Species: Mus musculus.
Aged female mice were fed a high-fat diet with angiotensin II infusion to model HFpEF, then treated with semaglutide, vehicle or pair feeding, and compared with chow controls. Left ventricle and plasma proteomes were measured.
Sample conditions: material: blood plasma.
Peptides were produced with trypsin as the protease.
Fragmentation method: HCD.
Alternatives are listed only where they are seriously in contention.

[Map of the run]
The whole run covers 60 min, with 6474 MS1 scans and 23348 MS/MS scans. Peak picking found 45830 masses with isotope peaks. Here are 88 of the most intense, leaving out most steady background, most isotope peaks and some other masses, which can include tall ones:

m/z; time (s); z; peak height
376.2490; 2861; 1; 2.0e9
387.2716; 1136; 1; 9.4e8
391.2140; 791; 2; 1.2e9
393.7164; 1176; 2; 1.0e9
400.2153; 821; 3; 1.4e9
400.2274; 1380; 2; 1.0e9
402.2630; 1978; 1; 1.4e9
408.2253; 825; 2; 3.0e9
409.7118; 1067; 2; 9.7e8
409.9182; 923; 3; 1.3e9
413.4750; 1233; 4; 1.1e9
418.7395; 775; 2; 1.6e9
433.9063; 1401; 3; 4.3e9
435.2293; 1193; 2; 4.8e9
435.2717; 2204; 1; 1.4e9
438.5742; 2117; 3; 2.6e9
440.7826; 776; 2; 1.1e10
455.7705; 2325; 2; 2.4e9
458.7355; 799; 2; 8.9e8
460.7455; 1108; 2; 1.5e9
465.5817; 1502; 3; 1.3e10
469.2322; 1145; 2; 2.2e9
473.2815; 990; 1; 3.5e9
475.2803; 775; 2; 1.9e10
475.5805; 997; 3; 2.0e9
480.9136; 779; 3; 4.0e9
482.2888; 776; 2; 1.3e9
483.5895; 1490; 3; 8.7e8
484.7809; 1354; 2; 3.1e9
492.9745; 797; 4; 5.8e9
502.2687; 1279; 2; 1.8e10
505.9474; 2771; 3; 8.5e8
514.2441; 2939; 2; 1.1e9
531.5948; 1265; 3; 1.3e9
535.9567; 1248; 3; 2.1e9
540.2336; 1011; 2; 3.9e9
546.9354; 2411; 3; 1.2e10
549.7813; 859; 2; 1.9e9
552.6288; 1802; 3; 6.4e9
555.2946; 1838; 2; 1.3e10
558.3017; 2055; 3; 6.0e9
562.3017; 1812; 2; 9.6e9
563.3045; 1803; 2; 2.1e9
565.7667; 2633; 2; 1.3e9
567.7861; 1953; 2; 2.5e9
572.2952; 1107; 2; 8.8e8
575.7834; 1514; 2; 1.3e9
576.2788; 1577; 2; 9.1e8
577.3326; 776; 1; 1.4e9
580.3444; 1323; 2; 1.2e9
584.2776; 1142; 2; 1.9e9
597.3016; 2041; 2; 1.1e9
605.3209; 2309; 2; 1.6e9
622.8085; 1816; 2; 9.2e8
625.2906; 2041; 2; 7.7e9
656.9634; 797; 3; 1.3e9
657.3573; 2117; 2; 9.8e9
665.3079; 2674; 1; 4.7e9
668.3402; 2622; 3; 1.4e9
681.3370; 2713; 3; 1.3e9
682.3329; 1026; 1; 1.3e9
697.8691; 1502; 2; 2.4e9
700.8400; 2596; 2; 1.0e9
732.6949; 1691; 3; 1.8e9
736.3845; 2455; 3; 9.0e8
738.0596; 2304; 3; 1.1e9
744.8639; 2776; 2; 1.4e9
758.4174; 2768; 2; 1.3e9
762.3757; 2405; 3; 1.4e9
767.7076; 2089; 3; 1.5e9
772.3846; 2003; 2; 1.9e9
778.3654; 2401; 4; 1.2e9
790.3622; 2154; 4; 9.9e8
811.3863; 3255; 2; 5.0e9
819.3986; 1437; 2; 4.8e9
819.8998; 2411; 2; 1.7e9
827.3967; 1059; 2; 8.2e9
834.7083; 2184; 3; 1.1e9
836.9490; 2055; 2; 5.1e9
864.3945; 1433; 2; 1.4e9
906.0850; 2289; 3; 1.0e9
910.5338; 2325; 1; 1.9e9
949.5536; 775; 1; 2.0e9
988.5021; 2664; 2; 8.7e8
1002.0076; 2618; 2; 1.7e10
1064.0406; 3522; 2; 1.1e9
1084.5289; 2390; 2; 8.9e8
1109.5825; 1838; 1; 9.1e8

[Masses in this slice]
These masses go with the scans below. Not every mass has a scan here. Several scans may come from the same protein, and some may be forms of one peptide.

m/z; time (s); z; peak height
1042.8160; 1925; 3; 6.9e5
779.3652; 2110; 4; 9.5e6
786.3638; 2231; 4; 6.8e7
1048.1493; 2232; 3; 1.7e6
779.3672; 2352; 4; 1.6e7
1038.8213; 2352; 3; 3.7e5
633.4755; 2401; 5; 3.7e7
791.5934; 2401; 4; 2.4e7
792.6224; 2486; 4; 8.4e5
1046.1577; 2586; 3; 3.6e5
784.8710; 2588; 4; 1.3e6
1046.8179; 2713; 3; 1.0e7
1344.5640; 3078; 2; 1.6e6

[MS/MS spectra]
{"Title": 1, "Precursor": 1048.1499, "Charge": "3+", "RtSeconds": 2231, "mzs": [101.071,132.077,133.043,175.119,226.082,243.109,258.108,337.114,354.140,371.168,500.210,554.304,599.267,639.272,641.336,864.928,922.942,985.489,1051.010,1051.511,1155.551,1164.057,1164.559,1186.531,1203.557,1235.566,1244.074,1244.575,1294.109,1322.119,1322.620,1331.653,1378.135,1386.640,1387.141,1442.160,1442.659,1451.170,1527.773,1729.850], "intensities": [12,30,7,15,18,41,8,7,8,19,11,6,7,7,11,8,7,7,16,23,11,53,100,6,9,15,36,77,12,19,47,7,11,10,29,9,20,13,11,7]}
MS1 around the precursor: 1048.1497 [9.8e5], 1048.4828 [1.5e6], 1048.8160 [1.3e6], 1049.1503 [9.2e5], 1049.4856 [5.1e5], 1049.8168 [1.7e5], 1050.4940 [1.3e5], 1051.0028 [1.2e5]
Top hit: NQQEGVC(cam)PEGSIDNSPVKW(diox)C(cam)ALSHLER
Estimated confidence: highly likely, 90%
Peak labels: {"y20²⁺ M+1": 1164.559, "y21²⁺ M+1": 1244.575, "y20²⁺": 1164.057, "y23²⁺ M+1": 1322.620, "b2": 243.109, "y21²⁺": 1244.074, "y24²⁺ M+1": 1387.141, "y18²⁺ M+1": 1051.511, "y25-NH3²⁺ M+1": 1442.659, "y23²⁺": 1322.119, "b3": 371.168, "b2-NH3": 226.082, "y18²⁺": 1051.010, "y1": 175.119, "y21-NH3²⁺": 1235.566, "imm. Q": 101.071, "y12": 1527.773, "y24-NH3²⁺": 1378.135, "b4": 500.210, "y20-NH3²⁺": 1155.551, "y5": 641.336, "y24²⁺": 1386.640, "y9": 1203.557, "y25-NH3²⁺": 1442.160, "y14²⁺": 864.928, "b3-NH3": 354.140, "internal-QE": 258.108, "b6-NH3": 639.272, "internal-PEGSID": 599.267, "imm. C(cam)": 133.043, "y8": 985.489, "y10": 1331.653, "y9-NH3": 1186.531, "y4": 554.304}

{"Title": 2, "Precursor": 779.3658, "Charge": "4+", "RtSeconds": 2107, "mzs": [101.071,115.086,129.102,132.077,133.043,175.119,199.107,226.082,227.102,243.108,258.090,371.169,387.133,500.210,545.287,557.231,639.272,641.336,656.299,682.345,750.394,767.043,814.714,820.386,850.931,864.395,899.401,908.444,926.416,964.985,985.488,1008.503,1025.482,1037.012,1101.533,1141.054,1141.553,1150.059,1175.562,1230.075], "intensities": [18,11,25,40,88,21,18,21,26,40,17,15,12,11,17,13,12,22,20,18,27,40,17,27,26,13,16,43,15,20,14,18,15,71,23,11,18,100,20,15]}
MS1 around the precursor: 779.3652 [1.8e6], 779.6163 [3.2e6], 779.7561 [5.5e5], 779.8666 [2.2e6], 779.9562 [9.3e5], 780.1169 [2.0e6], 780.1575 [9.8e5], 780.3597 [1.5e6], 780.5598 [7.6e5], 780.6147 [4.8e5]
Compared with scan 1, this peptide measures about 27.99 Da lighter. Shared peaks include scan 1's b2, b3, b4, y1, y5 and y8. Moved by the same mass, divided by the ion's charge: that scan's y9 to 1175.562, y14²⁺ to 850.931, y18²⁺ to 1037.012, y20²⁺ to 1150.059, y21²⁺ to 1230.075.
Top hit: NQQEGVC(cam)PEGSIDNSPVKW(kyn)C(cam)ALSHLER
Estimated confidence: highly likely, 90%
Peak labels: {"y20²⁺": 1150.059, "imm. C(cam)": 133.043, "y18²⁺": 1037.012, "y15²⁺": 908.444, "y20³⁺": 767.043, "b2": 243.108, "y12²⁺": 750.394, "y21³⁺": 820.386, "y14²⁺": 850.931, "internal-PE": 227.102, "y19²⁺": 1101.533, "y5": 641.336, "b2-NH3": 226.082, "y1": 175.119, "b6": 656.299, "y9": 1175.562, "y16²⁺": 964.985, "imm. Q": 101.071, "internal-PE-CO": 199.107, "y17²⁺": 1008.503, "y20-NH3²⁺": 1141.553, "internal-C(cam)P": 258.090, "b3": 371.169, "y21²⁺": 1230.075, "y8": 985.488, "b5": 557.231, "b6-NH3": 639.272, "internal-C(cam)PE": 387.133, "b4": 500.210, "y20-H2O²⁺": 1141.054}

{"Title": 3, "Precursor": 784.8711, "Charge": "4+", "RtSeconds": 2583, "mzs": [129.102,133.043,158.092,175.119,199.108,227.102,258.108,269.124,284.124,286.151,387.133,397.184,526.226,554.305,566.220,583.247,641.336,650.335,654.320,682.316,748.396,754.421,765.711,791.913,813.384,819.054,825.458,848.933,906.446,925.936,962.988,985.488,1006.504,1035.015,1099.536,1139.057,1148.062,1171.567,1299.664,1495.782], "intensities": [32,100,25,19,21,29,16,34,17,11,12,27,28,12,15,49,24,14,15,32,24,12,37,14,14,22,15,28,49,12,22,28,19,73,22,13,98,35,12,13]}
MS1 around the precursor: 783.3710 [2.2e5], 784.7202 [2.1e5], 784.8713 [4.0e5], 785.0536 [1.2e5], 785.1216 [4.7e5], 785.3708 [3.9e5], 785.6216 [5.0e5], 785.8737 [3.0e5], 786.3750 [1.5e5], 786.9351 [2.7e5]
Relative to scan 1, the neutral mass is about 5.97 Da lighter. The peaks in common include scan 1's y1, y4, y5 and y8.
Top hit: (+26)-NQQEGVC(cam)PEGSIDNSPVKWC(cam)ALSHLER
Estimated confidence: highly likely, 90%
Peak labels: {"imm. C(cam)": 133.043, "y20²⁺": 1148.062, "y18²⁺": 1035.015, "b5": 583.247, "y15²⁺": 906.446, "y20³⁺": 765.711, "y9": 1171.567, "b2": 269.124, "b6": 682.316, "internal-PE": 227.102, "y8": 985.488, "y14²⁺": 848.933, "b4": 526.226, "b3": 397.184, "y1-NH3": 158.092, "y12²⁺": 748.396, "y5": 641.336, "y21³⁺": 819.054, "y16²⁺": 962.988, "y19²⁺": 1099.536, "internal-PE-CO": 199.108, "y1": 175.119, "y17²⁺": 1006.504, "internal-PEG": 284.124, "internal-QE": 258.108, "a6": 654.320, "b5-NH3": 566.220, "y7": 825.458, "y13²⁺": 791.913, "y10²⁺": 650.335, "y12": 1495.782, "y20-H2O²⁺": 1139.057, "internal-C(cam)PE": 387.133, "y6": 754.421, "y10": 1299.664, "y4": 554.305, "y2-H2O": 286.151}

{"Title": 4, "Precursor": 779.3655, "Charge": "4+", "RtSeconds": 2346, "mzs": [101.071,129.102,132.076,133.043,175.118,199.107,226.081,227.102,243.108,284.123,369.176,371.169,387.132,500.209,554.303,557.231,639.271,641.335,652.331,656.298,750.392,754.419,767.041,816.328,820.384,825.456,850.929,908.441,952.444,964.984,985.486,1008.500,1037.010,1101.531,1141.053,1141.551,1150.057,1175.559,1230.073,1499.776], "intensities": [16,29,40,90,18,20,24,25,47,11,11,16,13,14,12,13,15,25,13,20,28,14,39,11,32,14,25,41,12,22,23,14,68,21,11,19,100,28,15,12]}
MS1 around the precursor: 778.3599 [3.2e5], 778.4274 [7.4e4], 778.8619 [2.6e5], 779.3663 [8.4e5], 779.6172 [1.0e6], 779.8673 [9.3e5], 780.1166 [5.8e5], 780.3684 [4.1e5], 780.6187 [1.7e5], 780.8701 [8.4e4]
The same precursor as scan 2, but 4 min later. The peaks in common include scan 2's y16²⁺, y17²⁺, y18²⁺, y19²⁺, y20²⁺, y20³⁺, y21²⁺ and y21³⁺.
Top hit: NQQEGVC(cam)PEGSIDNSPVKW(kyn)C(cam)ALSHLER
Estimated confidence: highly likely, 90%
Peak labels: {"y20²⁺": 1150.057, "imm. C(cam)": 133.043, "y18²⁺": 1037.010, "b2": 243.108, "y15²⁺": 908.441, "y20³⁺": 767.041, "y21³⁺": 820.384, "y12²⁺": 750.392, "y9": 1175.559, "y14²⁺": 850.929, "internal-PE": 227.102, "y5": 641.335, "b2-NH3": 226.081, "y8": 985.486, "y16²⁺": 964.984, "y19²⁺": 1101.531, "b6": 656.298, "internal-PE-CO": 199.107, "y20-NH3²⁺": 1141.551, "y1": 175.118, "b3": 371.169, "imm. Q": 101.071, "y21²⁺": 1230.073, "b6-NH3": 639.271, "y6": 754.419, "y17²⁺": 1008.500, "y7": 825.456, "b4": 500.209, "b5": 557.231, "internal-C(cam)PE": 387.132, "y10²⁺": 652.331, "y4": 554.303, "y12": 1499.776, "b7": 816.328, "internal-PEG": 284.123, "y20-H2O²⁺": 1141.053}

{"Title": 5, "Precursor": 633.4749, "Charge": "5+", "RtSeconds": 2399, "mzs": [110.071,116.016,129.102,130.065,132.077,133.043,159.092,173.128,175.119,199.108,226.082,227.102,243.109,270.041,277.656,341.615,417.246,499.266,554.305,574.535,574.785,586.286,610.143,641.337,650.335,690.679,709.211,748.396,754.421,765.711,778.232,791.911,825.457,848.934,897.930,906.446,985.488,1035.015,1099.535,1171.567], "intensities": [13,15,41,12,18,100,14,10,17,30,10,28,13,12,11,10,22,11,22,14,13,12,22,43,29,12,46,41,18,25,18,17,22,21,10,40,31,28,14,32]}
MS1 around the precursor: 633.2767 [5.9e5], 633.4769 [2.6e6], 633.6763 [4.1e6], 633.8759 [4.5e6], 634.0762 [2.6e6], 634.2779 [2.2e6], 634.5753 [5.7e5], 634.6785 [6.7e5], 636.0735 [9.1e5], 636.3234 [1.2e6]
Compared with scan 1, the neutral mass is about 20.91 Da heavier. The peaks in common include that scan's b2, y1, y4, y5 and y8.
Top hit: NQQEGVC(cam)PEGSIDNSPVKWC(cam)ALSHLER and an iron(III) ion in place of three protons (+52.911 Da), position not fixed by the fragments
Estimated confidence: highly likely, 90%
Peak labels: {"imm. C(cam)": 133.043, "b6": 709.211, "y5": 641.337, "y12²⁺": 748.396, "y15²⁺": 906.446, "y9": 1171.567, "y8": 985.488, "internal-PE-CO": 199.108, "y10²⁺": 650.335, "y18²⁺": 1035.015, "internal-PE": 227.102, "y20³⁺": 765.711, "y7": 825.457, "y4": 554.305, "b5": 610.143, "y3": 417.246, "y14²⁺": 848.934, "y6": 754.421, "y1": 175.119, "y13²⁺": 791.911, "y19²⁺": 1099.535, "imm. W": 159.092, "b2": 243.109, "imm. H": 110.071, "y9²⁺": 586.286, "y12³⁺": 499.266, "y4²⁺": 277.656, "b2-NH3": 226.082, "y15-NH3²⁺": 897.930}

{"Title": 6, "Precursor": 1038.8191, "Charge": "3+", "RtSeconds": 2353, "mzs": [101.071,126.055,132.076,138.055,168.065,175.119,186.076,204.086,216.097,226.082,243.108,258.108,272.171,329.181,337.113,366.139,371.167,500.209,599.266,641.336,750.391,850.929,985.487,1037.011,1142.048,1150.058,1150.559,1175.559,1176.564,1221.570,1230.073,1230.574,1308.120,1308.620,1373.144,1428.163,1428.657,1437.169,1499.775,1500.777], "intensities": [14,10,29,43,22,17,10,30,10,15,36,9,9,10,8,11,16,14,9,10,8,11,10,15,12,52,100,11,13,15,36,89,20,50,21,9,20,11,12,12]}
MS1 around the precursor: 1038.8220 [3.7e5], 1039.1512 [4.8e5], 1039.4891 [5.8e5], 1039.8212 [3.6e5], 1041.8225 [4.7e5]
Top hit: NQQEGVC(cam)PEGSIDNSPVKW(kyn)C(cam)ALSHLER
Estimated confidence: about even, 40%
Peak labels: {"y20²⁺ M+1": 1150.559, "y21²⁺ M+1": 1230.574, "y20²⁺": 1150.058, "y23²⁺ M+1": 1308.620, "b2": 243.108, "y21²⁺": 1230.073, "y25-NH3²⁺ M+1": 1428.657, "y23²⁺": 1308.120, "y1": 175.119, "b3": 371.167, "b2-NH3": 226.082, "y21-NH3²⁺": 1221.570, "y18²⁺": 1037.011, "imm. Q": 101.071, "b4": 500.209, "y9 M+1": 1176.564, "y12 M+1": 1500.777, "y12": 1499.775, "y14²⁺": 850.929, "y9": 1175.559, "y8": 985.487, "y5": 641.336, "y25-NH3²⁺": 1428.163, "internal-PEGSID": 599.266, "y12²⁺": 750.391}

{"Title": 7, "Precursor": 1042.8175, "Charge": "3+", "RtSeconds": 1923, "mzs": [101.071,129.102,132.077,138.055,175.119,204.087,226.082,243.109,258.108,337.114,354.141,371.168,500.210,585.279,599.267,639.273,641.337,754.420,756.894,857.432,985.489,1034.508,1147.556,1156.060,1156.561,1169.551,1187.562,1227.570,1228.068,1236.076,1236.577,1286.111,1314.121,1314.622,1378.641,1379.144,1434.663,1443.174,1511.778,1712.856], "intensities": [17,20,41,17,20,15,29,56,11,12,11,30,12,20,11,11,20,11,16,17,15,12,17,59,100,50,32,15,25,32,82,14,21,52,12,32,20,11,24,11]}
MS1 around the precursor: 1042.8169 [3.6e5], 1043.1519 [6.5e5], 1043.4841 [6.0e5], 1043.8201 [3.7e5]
Top hit: NQQEGVC(cam)PEGSIDNSPVKW(ox)C(cam)ALSHLER
Estimated confidence: about even, 40%
Peak labels: {"y20²⁺ M+1": 1156.561, "y21²⁺ M+1": 1236.577, "y20²⁺": 1156.060, "b2": 243.109, "y23²⁺ M+1": 1314.622, "y9-H2O": 1169.551, "y21²⁺": 1236.076, "y24²⁺ M+1": 1379.144, "y9": 1187.562, "b3": 371.168, "b2-NH3": 226.082, "y21-NH3²⁺ M+1": 1228.068, "y12": 1511.778, "y23²⁺": 1314.121, "y1": 175.119, "y5": 641.337, "y9-H2O²⁺": 585.279, "imm. Q": 101.071, "y20-NH3²⁺": 1147.556, "y21-NH3²⁺": 1227.570, "y8": 985.489, "b4": 500.210, "y18-NH3²⁺": 1034.508, "y24²⁺": 1378.641, "y14": 1712.856, "internal-PEGSID": 599.267, "b6-NH3": 639.273, "y6": 754.420, "b3-NH3": 354.141, "internal-QE": 258.108}

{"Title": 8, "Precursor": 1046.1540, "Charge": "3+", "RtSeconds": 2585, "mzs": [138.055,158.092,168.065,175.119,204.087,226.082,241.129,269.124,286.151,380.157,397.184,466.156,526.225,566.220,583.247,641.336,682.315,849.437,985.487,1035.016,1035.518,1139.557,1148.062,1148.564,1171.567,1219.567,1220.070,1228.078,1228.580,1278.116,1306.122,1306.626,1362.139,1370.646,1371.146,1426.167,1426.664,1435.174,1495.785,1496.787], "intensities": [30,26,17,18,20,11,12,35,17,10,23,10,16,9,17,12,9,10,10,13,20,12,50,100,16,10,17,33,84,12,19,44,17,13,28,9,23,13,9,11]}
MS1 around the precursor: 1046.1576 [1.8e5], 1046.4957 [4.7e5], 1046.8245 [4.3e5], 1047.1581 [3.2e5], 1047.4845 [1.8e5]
Top hit: (+26)-NQQEGVC(cam)PEGSIDNSPVKWC(cam)ALSHLER
Estimated confidence: less likely, 35%
Peak labels: {"y20²⁺ M+1": 1148.564, "y21²⁺ M+1": 1228.580, "y20²⁺": 1148.062, "y23²⁺ M+1": 1306.626, "b2": 269.124, "y21²⁺": 1228.078, "y24²⁺ M+1": 1371.146, "y1-NH3": 158.092, "y25-NH3²⁺ M+1": 1426.664, "b3": 397.184, "y18²⁺ M+1": 1035.518, "y23²⁺": 1306.122, "y1": 175.119, "y2-H2O": 286.151, "y24-NH3²⁺": 1362.139, "y21-NH3²⁺ M+1": 1220.070, "b5": 583.247, "b4": 526.225, "y9": 1171.567, "y18²⁺": 1035.016, "y24²⁺": 1370.646, "y20-NH3²⁺": 1139.557, "y5": 641.336, "a2": 241.129, "y12 M+1": 1496.787, "y8": 985.487, "y21-NH3²⁺": 1219.567, "b3-NH3": 380.157, "y12": 1495.785, "b5-NH3": 566.220, "b6": 682.315, "y25-NH3²⁺": 1426.167}

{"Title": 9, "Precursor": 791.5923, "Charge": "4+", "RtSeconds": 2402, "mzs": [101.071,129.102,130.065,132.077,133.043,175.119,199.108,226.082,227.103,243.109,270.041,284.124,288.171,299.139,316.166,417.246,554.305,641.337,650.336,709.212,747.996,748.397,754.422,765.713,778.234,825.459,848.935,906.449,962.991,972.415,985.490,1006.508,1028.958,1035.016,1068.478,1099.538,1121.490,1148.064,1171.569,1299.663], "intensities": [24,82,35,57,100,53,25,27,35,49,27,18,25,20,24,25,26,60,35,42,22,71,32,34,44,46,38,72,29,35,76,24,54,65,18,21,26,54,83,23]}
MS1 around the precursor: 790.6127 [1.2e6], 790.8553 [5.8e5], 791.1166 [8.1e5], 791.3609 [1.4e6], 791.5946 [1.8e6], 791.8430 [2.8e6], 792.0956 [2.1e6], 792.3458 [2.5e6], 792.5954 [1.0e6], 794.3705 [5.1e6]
The same neutral mass as scan 5, in a different charge state and at about the same time. Recurring here: scan 5's y9, y10²⁺, y12²⁺, y14²⁺, y15²⁺, y18²⁺, y19²⁺ and y20³⁺.
Top hit: NQQEGVC(cam)PEGSIDNSPVKWC(cam)ALSHLER with an iron(III) ion in place of three protons (+52.911 Da) (unlocalised)
Estimated confidence: highly likely, 90%
Peak labels: {"imm. C(cam)": 133.043, "y9": 1171.569, "y8": 985.490, "y15²⁺": 906.449, "y12²⁺": 748.397, "y18²⁺": 1035.016, "y5": 641.337, "y20²⁺": 1148.064, "y1": 175.119, "b2": 243.109, "y7": 825.459, "b6": 709.212, "y14²⁺": 848.935, "y10²⁺": 650.336, "internal-PE": 227.103, "y20³⁺": 765.713, "y6": 754.422, "y16²⁺": 962.991, "b2-NH3": 226.082, "y4": 554.305, "internal-PE-CO": 199.108, "y3": 417.246, "imm. Q": 101.071, "y17²⁺": 1006.508, "y10": 1299.663, "y19²⁺": 1099.538, "internal-PEG": 284.124}

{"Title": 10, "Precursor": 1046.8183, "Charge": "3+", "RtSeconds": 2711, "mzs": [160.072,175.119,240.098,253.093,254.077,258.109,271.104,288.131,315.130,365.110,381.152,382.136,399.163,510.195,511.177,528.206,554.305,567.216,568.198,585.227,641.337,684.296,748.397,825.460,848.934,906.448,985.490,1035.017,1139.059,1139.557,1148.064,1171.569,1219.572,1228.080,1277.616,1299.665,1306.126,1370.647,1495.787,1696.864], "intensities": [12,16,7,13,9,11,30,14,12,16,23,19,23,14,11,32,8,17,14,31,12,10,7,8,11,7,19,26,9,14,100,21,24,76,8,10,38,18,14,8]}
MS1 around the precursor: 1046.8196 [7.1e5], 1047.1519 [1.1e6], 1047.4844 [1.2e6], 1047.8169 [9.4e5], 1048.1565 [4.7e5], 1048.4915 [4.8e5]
Against scan 3, the neutral mass is about 1.98 Da heavier. The peaks in common include scan 3's y9, y10, y12, y12²⁺, y14²⁺, y15²⁺, y18²⁺ and y20²⁺. Moved by the same mass: that scan's b2 to 271.104, b3 to 399.163, b4 to 528.206, b5 to 585.227, b6 to 684.296.
Top hit: (fo)-NQQEGVC(cam)PEGSIDNSPVKWC(cam)ALSHLER
Estimated confidence: more likely than not, 80%
Peak labels: {"y20²⁺": 1148.064, "y21²⁺": 1228.080, "y23²⁺": 1306.126, "b4": 528.206, "b5": 585.227, "b2": 271.104, "y18²⁺": 1035.017, "y21-NH3²⁺": 1219.572, "b3": 399.163, "b3-H2O": 381.152, "y9": 1171.569, "b3-NH3": 382.136, "y8": 985.490, "y24²⁺": 1370.647, "b5-H2O": 567.216, "y1": 175.119, "b4-H2O": 510.195, "y12": 1495.787, "b5-NH3": 568.198, "y20-NH3²⁺": 1139.557, "b2-H2O": 253.093, "y5": 641.337, "internal-QEG": 315.130, "b4-NH3": 511.177, "internal-QE": 258.109, "y14²⁺": 848.934, "b6": 684.296, "y10": 1299.665, "b2-NH3": 254.077, "y20-H2O²⁺": 1139.059, "y14": 1696.864, "y7": 825.460, "y22²⁺": 1277.616, "y4": 554.305, "y15²⁺": 906.448, "internal-QE-H2O": 240.098, "y12²⁺": 748.397}

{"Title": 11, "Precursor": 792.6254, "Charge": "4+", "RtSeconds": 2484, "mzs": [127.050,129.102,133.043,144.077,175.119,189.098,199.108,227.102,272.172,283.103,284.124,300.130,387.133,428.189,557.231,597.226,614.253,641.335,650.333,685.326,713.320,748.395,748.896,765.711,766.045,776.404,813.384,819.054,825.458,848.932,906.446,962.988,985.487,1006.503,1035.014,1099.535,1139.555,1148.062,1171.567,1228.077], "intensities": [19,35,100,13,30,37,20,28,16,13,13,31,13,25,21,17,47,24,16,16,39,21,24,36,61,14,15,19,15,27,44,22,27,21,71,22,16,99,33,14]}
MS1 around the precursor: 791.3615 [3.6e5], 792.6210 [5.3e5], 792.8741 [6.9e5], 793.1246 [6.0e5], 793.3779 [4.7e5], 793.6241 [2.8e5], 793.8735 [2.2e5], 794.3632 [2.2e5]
Compared with scan 9, this peptide measures about 4.13 Da heavier. Shared peaks include scan 9's y14²⁺, y15²⁺, y16²⁺, y17²⁺, y18²⁺, y19²⁺, y20²⁺ and y20³⁺.
Top hit: (cam)-NQQEGVC(cam)PEGSIDNSPVKWC(cam)ALSHLER
Estimated confidence: more likely than not, 70%
Peak labels: {"imm. C(cam)": 133.043, "y20²⁺": 1148.062, "y18²⁺": 1035.014, "y20³⁺ M+1": 766.045, "b5": 614.253, "y15²⁺": 906.446, "b6": 713.320, "y20³⁺": 765.711, "y9": 1171.567, "b2": 300.130, "y1": 175.119, "internal-PE": 227.102, "y14²⁺": 848.932, "y8": 985.487, "b3": 428.189, "y12²⁺ M+1": 748.896, "y5": 641.335, "y16²⁺": 962.988, "y19²⁺": 1099.535, "b4": 557.231, "y17²⁺": 1006.503, "y12²⁺": 748.395, "internal-PE-CO": 199.108, "y21³⁺": 819.054, "b5-NH3": 597.226, "y20-NH3²⁺": 1139.555, "a6": 685.326, "y10²⁺": 650.333, "y7": 825.458, "y21²⁺": 1228.077, "internal-C(cam)PE": 387.133, "a1": 144.077, "b2-NH3": 283.103, "internal-PEG": 284.124}

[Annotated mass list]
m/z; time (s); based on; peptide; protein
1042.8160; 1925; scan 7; NQQEGVC(cam)PEGSIDNSPVKW(ox)C(cam)ALSHLER (only a guess); Tf, if the peptide is right
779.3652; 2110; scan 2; NQQEGVC(cam)PEGSIDNSPVKW(kyn)C(cam)ALSHLER; Tf
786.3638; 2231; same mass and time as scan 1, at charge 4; NQQEGVC(cam)PEGSIDNSPVKW(diox)C(cam)ALSHLER; Tf
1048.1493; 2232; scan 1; NQQEGVC(cam)PEGSIDNSPVKW(diox)C(cam)ALSHLER; Tf
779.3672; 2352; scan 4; NQQEGVC(cam)PEGSIDNSPVKW(kyn)C(cam)ALSHLER; Tf
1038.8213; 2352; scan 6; NQQEGVC(cam)PEGSIDNSPVKW(kyn)C(cam)ALSHLER (only a guess); Tf, if the peptide is right
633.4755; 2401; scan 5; NQQEGVC(cam)PEGSIDNSPVKWC(cam)ALSHLER plus an iron(III) ion in place of three protons (+52.911 Da), site not determined; Tf
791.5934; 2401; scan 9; NQQEGVC(cam)PEGSIDNSPVKWC(cam)ALSHLER with an iron(III) ion in place of three protons (+52.911 Da) (unlocalised); Tf
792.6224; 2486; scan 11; (cam)-NQQEGVC(cam)PEGSIDNSPVKWC(cam)ALSHLER (uncertain); Tf, if the peptide is right
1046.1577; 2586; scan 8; (+26)-NQQEGVC(cam)PEGSIDNSPVKWC(cam)ALSHLER (only a guess); Tf, if the peptide is right
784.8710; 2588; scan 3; (+26)-NQQEGVC(cam)PEGSIDNSPVKWC(cam)ALSHLER; Tf
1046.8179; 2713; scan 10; (fo)-NQQEGVC(cam)PEGSIDNSPVKWC(cam)ALSHLER (uncertain); Tf, if the peptide is right
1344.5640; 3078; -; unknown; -